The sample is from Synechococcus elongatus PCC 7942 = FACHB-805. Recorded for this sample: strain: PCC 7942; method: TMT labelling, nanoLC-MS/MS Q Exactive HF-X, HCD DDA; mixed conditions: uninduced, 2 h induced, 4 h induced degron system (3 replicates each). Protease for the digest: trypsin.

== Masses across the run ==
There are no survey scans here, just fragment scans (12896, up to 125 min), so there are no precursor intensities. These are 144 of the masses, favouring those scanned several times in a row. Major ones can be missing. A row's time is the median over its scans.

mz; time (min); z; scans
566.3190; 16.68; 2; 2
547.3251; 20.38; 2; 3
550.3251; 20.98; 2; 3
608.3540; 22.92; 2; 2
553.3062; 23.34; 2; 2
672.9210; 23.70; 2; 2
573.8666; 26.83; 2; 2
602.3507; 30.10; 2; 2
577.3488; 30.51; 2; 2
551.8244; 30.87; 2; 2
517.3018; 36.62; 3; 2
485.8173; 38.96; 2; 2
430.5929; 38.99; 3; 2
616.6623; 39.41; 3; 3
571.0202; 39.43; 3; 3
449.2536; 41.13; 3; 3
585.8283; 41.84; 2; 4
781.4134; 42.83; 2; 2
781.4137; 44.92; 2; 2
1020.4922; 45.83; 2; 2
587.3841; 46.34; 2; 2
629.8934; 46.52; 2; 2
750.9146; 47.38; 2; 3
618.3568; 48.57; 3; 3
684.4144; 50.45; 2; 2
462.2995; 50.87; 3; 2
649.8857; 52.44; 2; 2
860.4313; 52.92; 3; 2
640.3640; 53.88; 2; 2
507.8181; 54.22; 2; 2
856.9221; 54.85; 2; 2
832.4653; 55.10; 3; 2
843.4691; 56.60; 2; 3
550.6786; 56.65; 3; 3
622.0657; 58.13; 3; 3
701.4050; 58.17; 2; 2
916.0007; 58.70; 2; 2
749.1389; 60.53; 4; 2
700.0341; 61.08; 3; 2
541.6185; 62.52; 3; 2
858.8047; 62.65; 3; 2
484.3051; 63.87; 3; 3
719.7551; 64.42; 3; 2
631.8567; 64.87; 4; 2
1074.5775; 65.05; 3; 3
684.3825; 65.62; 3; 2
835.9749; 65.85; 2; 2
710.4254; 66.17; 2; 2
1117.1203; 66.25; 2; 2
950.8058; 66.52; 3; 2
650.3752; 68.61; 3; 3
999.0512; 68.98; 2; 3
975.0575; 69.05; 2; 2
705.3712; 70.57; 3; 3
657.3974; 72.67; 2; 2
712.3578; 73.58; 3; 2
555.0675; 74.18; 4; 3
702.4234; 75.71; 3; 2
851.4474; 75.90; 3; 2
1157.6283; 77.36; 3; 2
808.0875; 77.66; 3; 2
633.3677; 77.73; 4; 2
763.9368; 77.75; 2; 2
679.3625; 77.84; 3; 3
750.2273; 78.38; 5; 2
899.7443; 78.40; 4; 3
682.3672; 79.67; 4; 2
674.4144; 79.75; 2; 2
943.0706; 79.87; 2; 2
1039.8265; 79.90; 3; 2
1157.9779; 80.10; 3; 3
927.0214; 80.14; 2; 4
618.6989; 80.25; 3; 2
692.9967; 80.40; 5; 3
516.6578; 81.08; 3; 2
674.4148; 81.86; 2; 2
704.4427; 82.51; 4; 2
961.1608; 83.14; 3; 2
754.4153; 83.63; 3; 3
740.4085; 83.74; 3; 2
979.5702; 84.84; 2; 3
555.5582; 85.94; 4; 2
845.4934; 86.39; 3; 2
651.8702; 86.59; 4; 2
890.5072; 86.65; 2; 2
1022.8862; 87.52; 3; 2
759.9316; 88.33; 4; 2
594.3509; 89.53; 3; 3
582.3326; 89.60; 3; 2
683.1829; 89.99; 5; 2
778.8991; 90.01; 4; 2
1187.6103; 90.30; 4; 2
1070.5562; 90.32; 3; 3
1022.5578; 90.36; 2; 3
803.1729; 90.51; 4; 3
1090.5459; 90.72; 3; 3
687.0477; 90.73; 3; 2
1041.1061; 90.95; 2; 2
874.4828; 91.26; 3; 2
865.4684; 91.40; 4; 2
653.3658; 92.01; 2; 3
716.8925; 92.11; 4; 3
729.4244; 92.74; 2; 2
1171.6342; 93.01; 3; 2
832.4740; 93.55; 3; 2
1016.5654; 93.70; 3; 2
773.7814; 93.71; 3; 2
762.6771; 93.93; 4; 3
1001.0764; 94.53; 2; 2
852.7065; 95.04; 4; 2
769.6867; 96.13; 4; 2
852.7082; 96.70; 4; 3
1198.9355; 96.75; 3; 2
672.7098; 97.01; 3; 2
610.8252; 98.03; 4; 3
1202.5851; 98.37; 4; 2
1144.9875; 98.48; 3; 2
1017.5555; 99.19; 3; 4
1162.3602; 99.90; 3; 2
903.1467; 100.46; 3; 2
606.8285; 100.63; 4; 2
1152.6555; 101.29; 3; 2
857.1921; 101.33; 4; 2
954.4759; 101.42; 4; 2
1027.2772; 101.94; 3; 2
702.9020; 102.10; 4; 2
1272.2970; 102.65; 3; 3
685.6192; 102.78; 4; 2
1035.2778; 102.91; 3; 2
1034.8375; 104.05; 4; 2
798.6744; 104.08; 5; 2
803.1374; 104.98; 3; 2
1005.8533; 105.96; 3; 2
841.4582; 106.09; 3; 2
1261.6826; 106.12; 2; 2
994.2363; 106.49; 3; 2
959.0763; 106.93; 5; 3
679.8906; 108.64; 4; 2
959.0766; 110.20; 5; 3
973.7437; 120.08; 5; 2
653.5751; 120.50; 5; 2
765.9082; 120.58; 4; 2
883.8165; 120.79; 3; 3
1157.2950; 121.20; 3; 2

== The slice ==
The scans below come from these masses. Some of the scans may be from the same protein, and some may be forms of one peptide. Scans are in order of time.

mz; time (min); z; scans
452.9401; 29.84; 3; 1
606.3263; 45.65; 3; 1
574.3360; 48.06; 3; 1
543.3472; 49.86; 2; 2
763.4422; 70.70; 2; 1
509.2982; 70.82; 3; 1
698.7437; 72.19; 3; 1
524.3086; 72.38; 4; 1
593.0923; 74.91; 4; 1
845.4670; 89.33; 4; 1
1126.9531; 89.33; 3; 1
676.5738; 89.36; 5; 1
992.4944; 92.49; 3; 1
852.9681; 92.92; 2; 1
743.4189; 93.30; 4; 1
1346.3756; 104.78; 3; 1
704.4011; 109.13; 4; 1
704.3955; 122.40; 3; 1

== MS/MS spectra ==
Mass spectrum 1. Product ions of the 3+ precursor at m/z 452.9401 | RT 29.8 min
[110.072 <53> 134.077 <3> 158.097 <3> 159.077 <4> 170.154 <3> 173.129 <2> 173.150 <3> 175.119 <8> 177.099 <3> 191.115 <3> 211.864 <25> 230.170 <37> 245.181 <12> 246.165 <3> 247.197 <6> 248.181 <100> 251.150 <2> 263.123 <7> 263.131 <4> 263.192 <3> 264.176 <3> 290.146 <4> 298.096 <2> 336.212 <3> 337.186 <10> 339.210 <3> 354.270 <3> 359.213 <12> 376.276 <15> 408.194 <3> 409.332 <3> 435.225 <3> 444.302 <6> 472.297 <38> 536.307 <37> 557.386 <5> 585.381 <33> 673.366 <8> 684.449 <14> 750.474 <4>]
Assignments: 376.28 y1, 536.31 y2, 673.37 y3, 337.19 y3^2+, 359.21 b1, 472.30 b2, 585.38 b3, 684.45 b4, 444.30 a2, 557.39 a3, 298.10 int(HC[+57.0215]), 110.07 imm H, 230.17 tag ion
Candidates:
1. [+229.1629]-ELIVHC[+57.0215]K[+229.1629] [firm]
From: Rhodanese-like (Synpcc7942_0158, Q31RX9)

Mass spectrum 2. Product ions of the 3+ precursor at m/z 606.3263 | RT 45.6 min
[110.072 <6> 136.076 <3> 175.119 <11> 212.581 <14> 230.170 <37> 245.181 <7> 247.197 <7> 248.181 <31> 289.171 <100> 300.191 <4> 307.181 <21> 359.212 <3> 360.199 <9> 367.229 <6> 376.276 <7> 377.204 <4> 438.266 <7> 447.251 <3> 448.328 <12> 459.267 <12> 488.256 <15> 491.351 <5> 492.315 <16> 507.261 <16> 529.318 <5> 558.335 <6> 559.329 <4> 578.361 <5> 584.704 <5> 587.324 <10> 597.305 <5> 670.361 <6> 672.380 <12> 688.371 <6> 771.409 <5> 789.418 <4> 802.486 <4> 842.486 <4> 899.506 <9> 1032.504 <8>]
Assignments: 175.12 y1, 360.20 y3, 459.27 y4, 558.34 y5, 672.38 y6, 842.49 y8, 899.51 y9, 359.21 b1, 488.26 b2, 587.32 b3, 688.37 b4, 789.42 b5, 1032.50 b8, 670.36 b4-H2O, 771.41 b5-H2O, 559.33 a3, 230.17 tag ion
Candidates:
1. [+229.1629]-EEVTTEGGLNVVGQR [firm]
From: Pyridoxine 5'-phosphate synthase (pdxJ, Q8KPR0)

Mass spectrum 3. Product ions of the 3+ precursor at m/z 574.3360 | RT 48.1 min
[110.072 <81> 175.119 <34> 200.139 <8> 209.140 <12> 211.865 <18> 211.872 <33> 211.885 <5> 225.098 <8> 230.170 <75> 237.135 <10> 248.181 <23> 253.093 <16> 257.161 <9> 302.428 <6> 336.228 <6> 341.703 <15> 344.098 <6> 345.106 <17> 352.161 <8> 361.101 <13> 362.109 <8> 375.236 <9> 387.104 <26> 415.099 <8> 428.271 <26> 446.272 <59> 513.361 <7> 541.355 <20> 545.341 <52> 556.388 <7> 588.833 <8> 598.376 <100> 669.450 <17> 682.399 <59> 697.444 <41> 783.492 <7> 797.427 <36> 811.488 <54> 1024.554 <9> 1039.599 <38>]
Assignments: 175.12 y1, 375.24 y3, 446.27 y4, 545.34 y5, 682.40 y6, 341.70 y6^2+, 797.43 y7, 1024.55 y9, 428.27 b2, 541.36 b3, 598.38 b4, 697.44 b5, 811.49 b6, 1039.60 b8, 588.83 b9^2+, 257.16 y2-NH3, 513.36 a3, 669.45 a5, 783.49 a6, 209.14 int(HV-CO), 225.10 int(DH-CO), 237.14 int(HV), 253.09 int(DH), 352.16 int(DHV), 110.07 imm H, 230.17 tag ion
Candidates:
1. [+229.1629]-PTLGVNIDHVATVR [firm]
From: Pyridoxine 5'-phosphate synthase (pdxJ, Q8KPR0)

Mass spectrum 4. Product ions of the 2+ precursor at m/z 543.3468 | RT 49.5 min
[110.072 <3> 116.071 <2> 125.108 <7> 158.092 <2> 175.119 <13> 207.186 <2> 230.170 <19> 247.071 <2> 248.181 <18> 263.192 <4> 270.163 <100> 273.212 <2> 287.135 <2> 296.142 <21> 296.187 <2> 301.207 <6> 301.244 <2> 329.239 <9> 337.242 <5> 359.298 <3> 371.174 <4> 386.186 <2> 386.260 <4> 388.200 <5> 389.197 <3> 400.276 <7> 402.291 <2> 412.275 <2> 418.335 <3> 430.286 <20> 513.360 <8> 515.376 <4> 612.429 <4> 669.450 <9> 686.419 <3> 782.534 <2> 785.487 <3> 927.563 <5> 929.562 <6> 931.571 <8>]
Assignments: 175.12 y1, 686.42 y6, 785.49 y7, 301.21 b1, 400.28 b2, 513.36 b3, 612.43 b4, 669.45 b5, 782.53 b6, 158.09 y1-NH3, 287.14 y2-NH3, 273.21 a1, 230.17 tag ion
Candidates:
1. [+229.1629]-AVLVGLER [firm]
From: Pyridoxine 5'-phosphate synthase (pdxJ, Q8KPR0)

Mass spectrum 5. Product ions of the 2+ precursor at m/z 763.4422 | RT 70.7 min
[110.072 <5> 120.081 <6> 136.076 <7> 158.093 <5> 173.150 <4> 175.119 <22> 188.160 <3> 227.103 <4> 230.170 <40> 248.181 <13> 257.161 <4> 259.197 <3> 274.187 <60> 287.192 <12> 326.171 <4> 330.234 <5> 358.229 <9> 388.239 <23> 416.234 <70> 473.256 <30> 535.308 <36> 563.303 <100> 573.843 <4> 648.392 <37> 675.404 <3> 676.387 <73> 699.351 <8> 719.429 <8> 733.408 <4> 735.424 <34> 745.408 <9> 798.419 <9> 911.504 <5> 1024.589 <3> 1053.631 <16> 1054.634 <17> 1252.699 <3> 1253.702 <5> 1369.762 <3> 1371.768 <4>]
Assignments: 175.12 y1, 274.19 y2, 1053.63 y9, 358.23 b1, 473.26 b2, 699.35 b4, 798.42 b5, 911.50 b6, 1024.59 b7, 1252.70 b9, 158.09 y1-NH3, 257.16 y2-NH3, 330.23 a1, 326.17 int(PEV), 230.17 tag ion, 1054.63 y9 iso1
Candidates:
1. [+229.1629]-QDPEVLLIDVR [firm]
From: Rhodanese-like (Synpcc7942_0158, Q31RX9)

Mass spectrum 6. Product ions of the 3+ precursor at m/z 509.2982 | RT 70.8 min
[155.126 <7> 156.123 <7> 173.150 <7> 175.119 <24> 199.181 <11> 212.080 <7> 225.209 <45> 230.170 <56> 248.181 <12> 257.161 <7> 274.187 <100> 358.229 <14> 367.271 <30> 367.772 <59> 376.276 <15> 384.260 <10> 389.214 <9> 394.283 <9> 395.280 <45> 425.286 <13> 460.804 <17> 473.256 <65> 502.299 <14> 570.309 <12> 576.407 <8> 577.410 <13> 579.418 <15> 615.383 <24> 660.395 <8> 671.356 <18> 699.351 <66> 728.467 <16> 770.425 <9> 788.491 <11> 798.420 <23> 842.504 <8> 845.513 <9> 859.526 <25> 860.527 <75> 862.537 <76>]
Same neutral mass as scan 5, at another charge and at about the same time. Shared peaks include scan 5's b1, b2, b4, b5, y1 and y2.
Assignments: 175.12 y1, 274.19 y2, 389.21 y3, 502.30 y4, 615.38 y5, 728.47 y6, 358.23 b1, 473.26 b2, 570.31 b3, 699.35 b4, 798.42 b5, 257.16 y2-NH3, 671.36 a4, 770.43 a5, 230.17 tag ion
Candidates:
1. [+229.1629]-QDPEVLLIDVR [firm]
From: Rhodanese-like (Synpcc7942_0158, Q31RX9)

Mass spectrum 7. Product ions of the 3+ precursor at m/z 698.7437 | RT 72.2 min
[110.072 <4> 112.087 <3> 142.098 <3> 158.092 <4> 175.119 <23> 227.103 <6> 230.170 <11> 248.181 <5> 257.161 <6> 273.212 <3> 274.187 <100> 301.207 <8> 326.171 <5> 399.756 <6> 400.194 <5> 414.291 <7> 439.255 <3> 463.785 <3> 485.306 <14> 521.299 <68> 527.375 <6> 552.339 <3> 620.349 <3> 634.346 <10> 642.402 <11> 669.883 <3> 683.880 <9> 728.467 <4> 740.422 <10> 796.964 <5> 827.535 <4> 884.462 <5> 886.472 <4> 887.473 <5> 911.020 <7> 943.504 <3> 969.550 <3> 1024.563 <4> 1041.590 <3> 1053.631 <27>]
Compared with scan 6, this peptide measures about 568.34 Da heavier. The peaks in common include scan 6's y1, y2 and y6. Shifted by that mass: scan 6's b2 to 1041.59 (b7 here).
Assignments: 175.12 y1, 274.19 y2, 728.47 y6, 827.54 y7, 1053.63 y9, 301.21 b1, 414.29 b2, 527.38 b3, 642.40 b4, 399.76 b5^2+, 463.79 b6^2+, 1041.59 b7, 521.30 b7^2+, 634.35 b9^2+, 683.88 b10^2+, 740.42 b11^2+, 796.96 b12^2+, 911.02 b14^2+, 158.09 y1-NH3, 257.16 y2-NH3, 1024.56 b7-NH3, 273.21 a1, 227.10 int(PE), 326.17 int(PEV), 400.19 int(DRQ), 439.26 int(PEVL), 552.34 int(PEVLL), 112.09 imm R-NH3, 230.17 tag ion
Candidates:
1. [+229.1629]-AILDRQDPEVLLIDVR [firm]
From: Rhodanese-like (Synpcc7942_0158, Q31RX9)

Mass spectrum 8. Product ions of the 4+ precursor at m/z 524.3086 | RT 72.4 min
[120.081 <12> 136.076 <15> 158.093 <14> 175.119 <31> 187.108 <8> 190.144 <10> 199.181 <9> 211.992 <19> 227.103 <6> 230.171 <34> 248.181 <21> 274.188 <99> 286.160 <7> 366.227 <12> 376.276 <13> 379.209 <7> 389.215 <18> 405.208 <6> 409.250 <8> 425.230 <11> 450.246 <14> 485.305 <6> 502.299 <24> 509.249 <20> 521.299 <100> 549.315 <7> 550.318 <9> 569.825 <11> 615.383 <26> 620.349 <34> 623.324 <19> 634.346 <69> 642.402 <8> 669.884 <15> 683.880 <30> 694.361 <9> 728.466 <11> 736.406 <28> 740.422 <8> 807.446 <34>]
The same neutral mass as scan 7, at another charge and at about the same time. Recurring here: scan 7's b4, b7^2+, b9^2+, b10^2+, b11^2+, y1, y2 and y6.
Assignments: 175.12 y1, 274.19 y2, 389.22 y3, 502.30 y4, 615.38 y5, 728.47 y6, 642.40 b4, 521.30 b7^2+, 569.83 b8^2+, 634.35 b9^2+, 683.88 b10^2+, 740.42 b11^2+, 158.09 y1-NH3, 227.10 int(PE), 230.17 tag ion
Candidates:
1. [+229.1629]-AILDRQDPEVLLIDVR [firm]
From: Rhodanese-like (Synpcc7942_0158, Q31RX9)

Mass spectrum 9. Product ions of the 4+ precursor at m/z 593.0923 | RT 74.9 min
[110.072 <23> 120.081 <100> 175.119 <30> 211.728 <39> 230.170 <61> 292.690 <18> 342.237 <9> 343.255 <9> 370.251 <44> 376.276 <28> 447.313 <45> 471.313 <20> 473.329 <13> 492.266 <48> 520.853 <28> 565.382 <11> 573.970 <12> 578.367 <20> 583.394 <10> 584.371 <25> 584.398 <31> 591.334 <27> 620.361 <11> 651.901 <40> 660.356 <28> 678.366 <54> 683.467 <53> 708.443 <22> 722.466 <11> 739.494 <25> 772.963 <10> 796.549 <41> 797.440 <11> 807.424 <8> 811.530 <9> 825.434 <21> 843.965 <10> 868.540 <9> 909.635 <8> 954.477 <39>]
Assignments: 376.28 y1, 447.31 y2, 584.37 y3, 292.69 y3^2+, 520.85 y5^2+, 578.37 y6^2+, 651.90 y7^2+, 708.44 y8^2+, 772.96 y9^2+, 492.27 b2, 591.33 b3, 678.37 b4, 825.43 b5, 954.48 b6, 843.97 b10^2+, 660.36 b4-H2O, 807.42 b5-H2O, 797.44 a5, 620.36 int(FDK[+229.1629]), 110.07 imm H, 120.08 imm F, 230.17 tag ion
Candidates:
1. [+229.1629]-FDVSFELFDK[+229.1629]VHAK[+229.1629] [firm]
From: Glutathione peroxidase (SEF0013, Q79PF2)
Likely also present: [+229.1629]-LQLVIIEPVVIRR (3+, m/z 593.06): 175.12 y1, 471.31 b2, 584.40 b3, 683.47 b4, 739.49 y6, 796.55 b5, 868.54 y7, 909.64 b6

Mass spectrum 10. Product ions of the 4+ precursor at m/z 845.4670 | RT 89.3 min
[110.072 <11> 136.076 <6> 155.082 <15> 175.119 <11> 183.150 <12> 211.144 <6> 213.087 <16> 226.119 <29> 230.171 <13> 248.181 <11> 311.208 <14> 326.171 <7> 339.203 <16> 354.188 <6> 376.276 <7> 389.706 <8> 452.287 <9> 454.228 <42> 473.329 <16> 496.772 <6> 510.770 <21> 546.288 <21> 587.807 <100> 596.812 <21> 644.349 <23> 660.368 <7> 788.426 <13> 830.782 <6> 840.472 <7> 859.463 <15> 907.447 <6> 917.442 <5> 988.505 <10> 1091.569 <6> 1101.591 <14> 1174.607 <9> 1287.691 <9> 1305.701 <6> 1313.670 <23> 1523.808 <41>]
Assignments: 175.12 y1, 660.37 y6, 788.43 y8, 859.46 y9, 988.51 y10, 1101.59 y11, 1313.67 y13, 1523.81 y15, 354.19 b4^2+, 389.71 b5^2+, 907.45 b6, 454.23 b6^2+, 510.77 b7^2+, 1091.57 b8, 546.29 b8^2+, 596.81 b9^2+, 1305.70 b10, 1174.61 b9-H2O, 587.81 b9-H2O^2+, 1287.69 b10-H2O, 644.35 b10-H2O^2+, 155.08 int(PG), 183.15 int(IP-CO), 211.14 int(IP), 213.09 int(PD), 226.12 int(PGA), 326.17 int(LPD), 339.20 int(IPGA), 452.29 int(PGAIL), 110.07 imm H, 230.17 tag ion
Candidates:
1. [+229.1629]-NPHEAEIATIPGAILVPLPDIEAGAGVETVR [firm]
From: Rhodanese-like (Synpcc7942_0158, Q31RX9)

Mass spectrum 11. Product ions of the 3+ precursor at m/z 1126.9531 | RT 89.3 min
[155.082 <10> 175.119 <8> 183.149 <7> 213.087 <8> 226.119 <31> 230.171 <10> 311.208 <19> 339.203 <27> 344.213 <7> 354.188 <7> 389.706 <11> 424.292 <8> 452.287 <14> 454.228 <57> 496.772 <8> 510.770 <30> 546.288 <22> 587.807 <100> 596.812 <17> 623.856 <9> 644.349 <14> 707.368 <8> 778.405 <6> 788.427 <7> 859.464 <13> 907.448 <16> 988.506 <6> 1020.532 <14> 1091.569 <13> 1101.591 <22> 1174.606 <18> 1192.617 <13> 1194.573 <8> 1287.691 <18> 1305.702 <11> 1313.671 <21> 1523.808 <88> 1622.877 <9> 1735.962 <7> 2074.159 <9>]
Same neutral mass as scan 10, at another charge and at about the same time. The peaks in common include that scan's b10, y1, y8, y9, y10, y11, y13 and y15.
Assignments: 175.12 y1, 788.43 y8, 859.46 y9, 988.51 y10, 1101.59 y11, 1313.67 y13, 1523.81 y15, 1622.88 y16, 1735.96 y17, 2074.16 y21, 344.21 b1, 707.37 b4, 354.19 b4^2+, 778.41 b5, 389.71 b5^2+, 907.45 b6, 454.23 b6^2+, 1020.53 b7, 510.77 b7^2+, 1091.57 b8, 546.29 b8^2+, 1192.62 b9, 596.81 b9^2+, 1305.70 b10, 1174.61 b9-H2O, 587.81 b9-H2O^2+, 1287.69 b10-H2O, 644.35 b10-H2O^2+, 155.08 int(PG), 213.09 int(PD), 226.12 int(PGA), 339.20 int(IPGA), 452.29 int(PGAIL), 230.17 tag ion
Candidates:
1. [+229.1629]-NPHEAEIATIPGAILVPLPDIEAGAGVETVR [firm]
From: Rhodanese-like (Synpcc7942_0158, Q31RX9)

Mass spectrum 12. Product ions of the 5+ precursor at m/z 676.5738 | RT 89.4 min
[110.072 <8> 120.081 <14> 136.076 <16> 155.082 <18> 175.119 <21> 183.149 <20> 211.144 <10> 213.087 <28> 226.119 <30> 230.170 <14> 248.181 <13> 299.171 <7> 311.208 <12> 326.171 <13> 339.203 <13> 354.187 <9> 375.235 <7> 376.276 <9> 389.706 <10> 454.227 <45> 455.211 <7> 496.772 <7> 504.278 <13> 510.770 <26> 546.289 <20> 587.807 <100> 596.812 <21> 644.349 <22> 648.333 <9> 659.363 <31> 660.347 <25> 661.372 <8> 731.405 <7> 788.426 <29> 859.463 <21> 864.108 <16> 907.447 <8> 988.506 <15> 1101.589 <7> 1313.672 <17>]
Same neutral mass as scan 11, in a different charge state and at about the same time. Recurring here: scan 11's b8^2+, b9^2+, y1, y8, y9, y10, y11 and y13.
Assignments: 175.12 y1, 375.24 y3, 504.28 y4, 731.41 y7, 788.43 y8, 859.46 y9, 988.51 y10, 1101.59 y11, 1313.67 y13, 354.19 b4^2+, 389.71 b5^2+, 907.45 b6, 454.23 b6^2+, 510.77 b7^2+, 546.29 b8^2+, 596.81 b9^2+, 648.33 y13-H2O^2+, 587.81 b9-H2O^2+, 644.35 b10-H2O^2+, 155.08 int(PG), 183.15 int(IP-CO), 211.14 int(IP), 213.09 int(PD), 226.12 int(PGA), 326.17 int(LPD), 339.20 int(IPGA), 455.21 int(PDIE), 110.07 imm H, 230.17 tag ion
Candidates:
1. [+229.1629]-NPHEAEIATIPGAILVPLPDIEAGAGVETVR [firm]
From: Rhodanese-like (Synpcc7942_0158, Q31RX9)

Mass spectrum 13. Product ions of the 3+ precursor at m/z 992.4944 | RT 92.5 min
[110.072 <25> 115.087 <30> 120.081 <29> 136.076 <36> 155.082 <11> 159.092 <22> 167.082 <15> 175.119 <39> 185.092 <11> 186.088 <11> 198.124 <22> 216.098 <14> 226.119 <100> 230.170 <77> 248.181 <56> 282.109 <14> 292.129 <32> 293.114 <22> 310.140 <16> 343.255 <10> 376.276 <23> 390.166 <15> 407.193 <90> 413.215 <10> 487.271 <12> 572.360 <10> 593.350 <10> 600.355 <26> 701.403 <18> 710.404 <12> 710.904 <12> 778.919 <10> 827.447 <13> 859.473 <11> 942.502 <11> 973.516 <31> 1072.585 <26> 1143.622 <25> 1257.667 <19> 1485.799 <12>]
Assignments: 310.14 y2, 407.19 y3, 487.27 b3, 600.36 b4, 701.40 b5, 859.47 b7, 973.52 b8, 1072.59 b9, 1143.62 b10, 1257.67 b12, 292.13 y2-H2O, 293.11 y2-NH3, 390.17 y3-NH3, 572.36 a4, 186.09 int(AGG), 136.08 imm Y, 159.09 imm W, 230.17 tag ion
Candidates:
1. [+229.1629]-EAGITGTNVAGGINAWSQDVDPSVPQY [good]
From: Rhodanese-like (Synpcc7942_0158, Q31RX9)

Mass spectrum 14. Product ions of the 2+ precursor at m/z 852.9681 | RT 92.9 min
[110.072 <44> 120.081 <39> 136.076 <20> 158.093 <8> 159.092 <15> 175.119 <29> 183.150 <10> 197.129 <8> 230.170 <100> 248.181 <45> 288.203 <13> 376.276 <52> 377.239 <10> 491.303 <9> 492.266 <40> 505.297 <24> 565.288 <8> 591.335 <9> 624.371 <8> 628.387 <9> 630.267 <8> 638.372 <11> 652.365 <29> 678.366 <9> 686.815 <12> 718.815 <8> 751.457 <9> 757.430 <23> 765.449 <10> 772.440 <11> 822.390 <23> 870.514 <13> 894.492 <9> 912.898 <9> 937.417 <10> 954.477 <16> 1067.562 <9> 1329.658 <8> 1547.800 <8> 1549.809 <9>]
Relative to scan 9, this peptide measures about 664.42 Da lighter. Recurring here: that scan's b2, b3, b4, b6 and y1.
Assignments: 376.28 y1, 491.30 y2, 638.37 y3, 751.46 y4, 377.24 b1, 492.27 b2, 591.34 b3, 678.37 b4, 954.48 b6, 1067.56 b7, 1329.66 b9, 120.08 imm F, 230.17 tag ion
Candidates:
1. [+229.1629]-FDVSFELFDK[+229.1629] [firm]
From: Glutathione peroxidase (SEF0013, Q79PF2)

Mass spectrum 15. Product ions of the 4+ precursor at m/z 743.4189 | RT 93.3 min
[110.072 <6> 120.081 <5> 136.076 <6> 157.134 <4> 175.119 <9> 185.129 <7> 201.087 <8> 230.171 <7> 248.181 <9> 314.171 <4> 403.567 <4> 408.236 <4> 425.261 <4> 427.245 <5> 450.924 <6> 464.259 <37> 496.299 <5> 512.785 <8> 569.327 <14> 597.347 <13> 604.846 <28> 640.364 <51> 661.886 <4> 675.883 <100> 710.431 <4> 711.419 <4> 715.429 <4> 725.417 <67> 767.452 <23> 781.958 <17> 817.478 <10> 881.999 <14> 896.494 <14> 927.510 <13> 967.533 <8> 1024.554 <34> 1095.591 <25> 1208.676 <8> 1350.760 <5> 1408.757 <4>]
Assignments: 175.12 y1, 425.26 y3, 496.30 y4, 597.35 y5, 710.43 y6, 767.45 y7, 896.49 y8, 967.53 y9, 1095.59 y11, 403.57 y12^3+, 1408.76 y14, 715.43 b4, 927.51 b6, 464.26 b6^2+, 1024.55 b7, 512.79 b7^2+, 569.33 b8^2+, 1208.68 b9, 604.85 b9^2+, 640.36 b10^2+, 1350.76 b11, 675.88 b11^2+, 725.42 b12^2+, 781.96 b13^2+, 817.48 b14^2+, 882.00 b15^2+, 408.24 y3-NH3, 157.13 int(IA-CO), 185.13 int(IA), 201.09 int(AE), 314.17 int(LAE), 110.07 imm H, 230.17 tag ion
Candidates:
1. [+229.1629]-RTVEPDPIAAAVLAELAGAEGITAHLR [firm]
From: Pyridoxine 5'-phosphate synthase (pdxJ, Q8KPR0)

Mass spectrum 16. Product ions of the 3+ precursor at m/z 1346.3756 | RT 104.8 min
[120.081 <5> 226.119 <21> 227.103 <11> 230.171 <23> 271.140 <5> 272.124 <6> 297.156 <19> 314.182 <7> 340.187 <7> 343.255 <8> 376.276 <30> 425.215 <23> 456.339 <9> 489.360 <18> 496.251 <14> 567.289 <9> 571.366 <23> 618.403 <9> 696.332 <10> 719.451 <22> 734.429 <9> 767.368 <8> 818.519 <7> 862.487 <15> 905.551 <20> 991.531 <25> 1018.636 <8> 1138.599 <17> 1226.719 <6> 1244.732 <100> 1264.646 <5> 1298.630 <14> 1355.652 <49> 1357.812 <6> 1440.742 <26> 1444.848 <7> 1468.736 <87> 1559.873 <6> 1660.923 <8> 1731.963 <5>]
Assignments: 376.28 y1, 489.36 y2, 618.40 y3, 719.45 y4, 818.52 y5, 905.55 y6, 1018.64 y7, 1244.73 y9, 1357.81 y10, 1444.85 y11, 1559.87 y12, 1660.92 y13, 1731.96 y14, 343.26 b1, 456.34 b2, 571.37 b3, 734.43 b4, 862.49 b5, 991.53 b6, 1138.60 b7, 1298.63 b8, 1355.65 b9, 1468.74 b10, 1226.72 y9-H2O, 1440.74 a10, 226.12 int(PQ), 227.10 int(PE), 271.14 int(AQA), 272.12 int(AAE), 297.16 int(PQA), 340.19 int(IPE), 425.22 int(PQAQ), 496.25 int(PQAQA), 567.29 int(PQAQAA), 120.08 imm F, 230.17 tag ion
Candidates:
1. [+229.1629]-LIDYQEFC[+57.0215]GIPQAQAAEAAATDSIPEISVTELK[+229.1629] [firm]
From: Rhodanese-like (Synpcc7942_0158, Q31RX9)

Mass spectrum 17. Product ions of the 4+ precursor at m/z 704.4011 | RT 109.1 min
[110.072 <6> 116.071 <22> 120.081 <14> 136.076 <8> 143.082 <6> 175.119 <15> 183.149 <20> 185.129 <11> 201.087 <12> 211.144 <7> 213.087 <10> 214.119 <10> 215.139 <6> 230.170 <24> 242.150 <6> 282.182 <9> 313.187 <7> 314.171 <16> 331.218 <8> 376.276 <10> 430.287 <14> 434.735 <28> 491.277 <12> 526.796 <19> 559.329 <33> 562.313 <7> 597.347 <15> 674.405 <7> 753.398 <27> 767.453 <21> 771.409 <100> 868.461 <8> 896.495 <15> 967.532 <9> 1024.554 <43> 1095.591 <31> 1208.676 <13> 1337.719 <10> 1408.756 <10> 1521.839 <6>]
Relative to scan 15, this peptide measures about 156.07 Da lighter. Shared peaks include scan 15's y1, y5, y7, y8, y9, y11 and y14.
Assignments: 175.12 y1, 597.35 y5, 767.45 y7, 896.50 y8, 967.53 y9, 1024.55 y10, 1095.59 y11, 1208.68 y12, 1337.72 y13, 1408.76 y14, 1521.84 y15, 331.22 b1, 430.29 b2, 559.33 b3, 771.41 b5, 868.46 b6, 753.40 b5-H2O, 143.08 int(AA), 183.15 int(PI-CO), 185.13 int(IA), 201.09 int(AE), 211.14 int(PI), 213.09 int(PD), 214.12 int(AAA), 215.14 int(IT), 242.15 int(AAV), 282.18 int(PIA), 313.19 int(AAAV), 314.17 int(LAE), 110.07 imm H, 230.17 tag ion
Candidates:
1. [+229.1629]-TVEPDPIAAAVLAELAGAEGITAHLR [good]
From: Pyridoxine 5'-phosphate synthase (pdxJ, Q8KPR0)

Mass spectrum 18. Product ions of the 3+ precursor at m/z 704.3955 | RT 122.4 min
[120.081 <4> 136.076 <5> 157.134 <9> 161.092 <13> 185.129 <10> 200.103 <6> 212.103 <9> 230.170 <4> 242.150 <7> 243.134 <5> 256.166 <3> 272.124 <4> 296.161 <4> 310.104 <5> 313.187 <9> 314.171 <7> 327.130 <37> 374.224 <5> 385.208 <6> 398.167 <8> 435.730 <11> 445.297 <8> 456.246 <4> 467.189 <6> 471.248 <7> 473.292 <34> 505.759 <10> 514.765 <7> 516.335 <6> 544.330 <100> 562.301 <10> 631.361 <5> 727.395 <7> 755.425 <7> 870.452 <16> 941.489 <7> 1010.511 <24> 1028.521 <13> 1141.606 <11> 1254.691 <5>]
Assignments: 161.09 y2, 374.22 b2, 473.29 b3, 544.33 b4, 755.43 b6, 870.45 b7, 941.49 b8, 1028.52 b9, 1141.61 b10, 1254.69 b11, 256.17 y3-H2O, 1010.51 b9-H2O, 445.30 a3, 516.34 a4, 157.13 int(AI-CO), 185.13 int(AI), 200.10 int(QA), 212.10 int(PN), 242.15 int(IQ), 243.13 int(IE), 272.12 int(EAA), 296.16 int(AIE-H2O), 313.19 int(IQA), 314.17 int(AIE), 327.13 int(PND), 385.21 int(AIEA), 398.17 int(APND), 230.17 tag ion
Candidates:
1. [+229.1629]-SGVAPNDASLIQAIEAALAA [firm]
From: Glutathione peroxidase (SEF0013, Q79PF2)

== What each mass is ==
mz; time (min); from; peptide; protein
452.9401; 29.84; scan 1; [+229.1629]-ELIVHC[+57.0215]K[+229.1629]; Rhodanese-like (Q31RX9)
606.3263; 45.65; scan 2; [+229.1629]-EEVTTEGGLNVVGQR; pdxJ
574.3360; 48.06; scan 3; [+229.1629]-PTLGVNIDHVATVR; pdxJ
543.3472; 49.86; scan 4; [+229.1629]-AVLVGLER; pdxJ
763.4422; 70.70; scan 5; [+229.1629]-QDPEVLLIDVR; Rhodanese-like (Q31RX9)
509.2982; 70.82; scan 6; [+229.1629]-QDPEVLLIDVR; Rhodanese-like (Q31RX9)
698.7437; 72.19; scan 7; [+229.1629]-AILDRQDPEVLLIDVR; Rhodanese-like (Q31RX9)
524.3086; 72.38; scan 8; [+229.1629]-AILDRQDPEVLLIDVR; Rhodanese-like (Q31RX9)
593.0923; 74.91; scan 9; [+229.1629]-FDVSFELFDK[+229.1629]VHAK[+229.1629]; Glutathione peroxidase (Q79PF2)
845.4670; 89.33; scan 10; [+229.1629]-NPHEAEIATIPGAILVPLPDIEAGAGVETVR; Rhodanese-like (Q31RX9)
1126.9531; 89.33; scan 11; [+229.1629]-NPHEAEIATIPGAILVPLPDIEAGAGVETVR; Rhodanese-like (Q31RX9)
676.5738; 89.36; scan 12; [+229.1629]-NPHEAEIATIPGAILVPLPDIEAGAGVETVR; Rhodanese-like (Q31RX9)
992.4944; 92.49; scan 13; [+229.1629]-EAGITGTNVAGGINAWSQDVDPSVPQY; Rhodanese-like (Q31RX9)
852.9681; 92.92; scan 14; [+229.1629]-FDVSFELFDK[+229.1629]; Glutathione peroxidase (Q79PF2)
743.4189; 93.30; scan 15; [+229.1629]-RTVEPDPIAAAVLAELAGAEGITAHLR; pdxJ
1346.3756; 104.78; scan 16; [+229.1629]-LIDYQEFC[+57.0215]GIPQAQAAEAAATDSIPEISVTELK[+229.1629]; Rhodanese-like (Q31RX9)
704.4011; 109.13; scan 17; [+229.1629]-TVEPDPIAAAVLAELAGAEGITAHLR; pdxJ
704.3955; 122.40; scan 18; [+229.1629]-SGVAPNDASLIQAIEAALAA; Glutathione peroxidase (Q79PF2)

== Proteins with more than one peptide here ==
- Scans 1, 5, 6, 7, 8, 10, 11, 12, 13 and 16: 6 peptides of Rhodanese-like (Synpcc7942_0158, Q31RX9). These scans cover residues 258-337, 345-351 and 365-391 of its 391 residues.
- Scans 2, 3, 4, 15 and 17: 5 peptides of Pyridoxine 5'-phosphate synthase (pdxJ, Q8KPR0). These scans cover residues 2-15, 19-45, 97-111 and 220-227 of its 240 residues.
- Scans 9, 14 and 18: 3 peptides of Glutathione peroxidase (SEF0013, Q79PF2). These scans cover residues 94-107 and 148-167 of its 167 residues.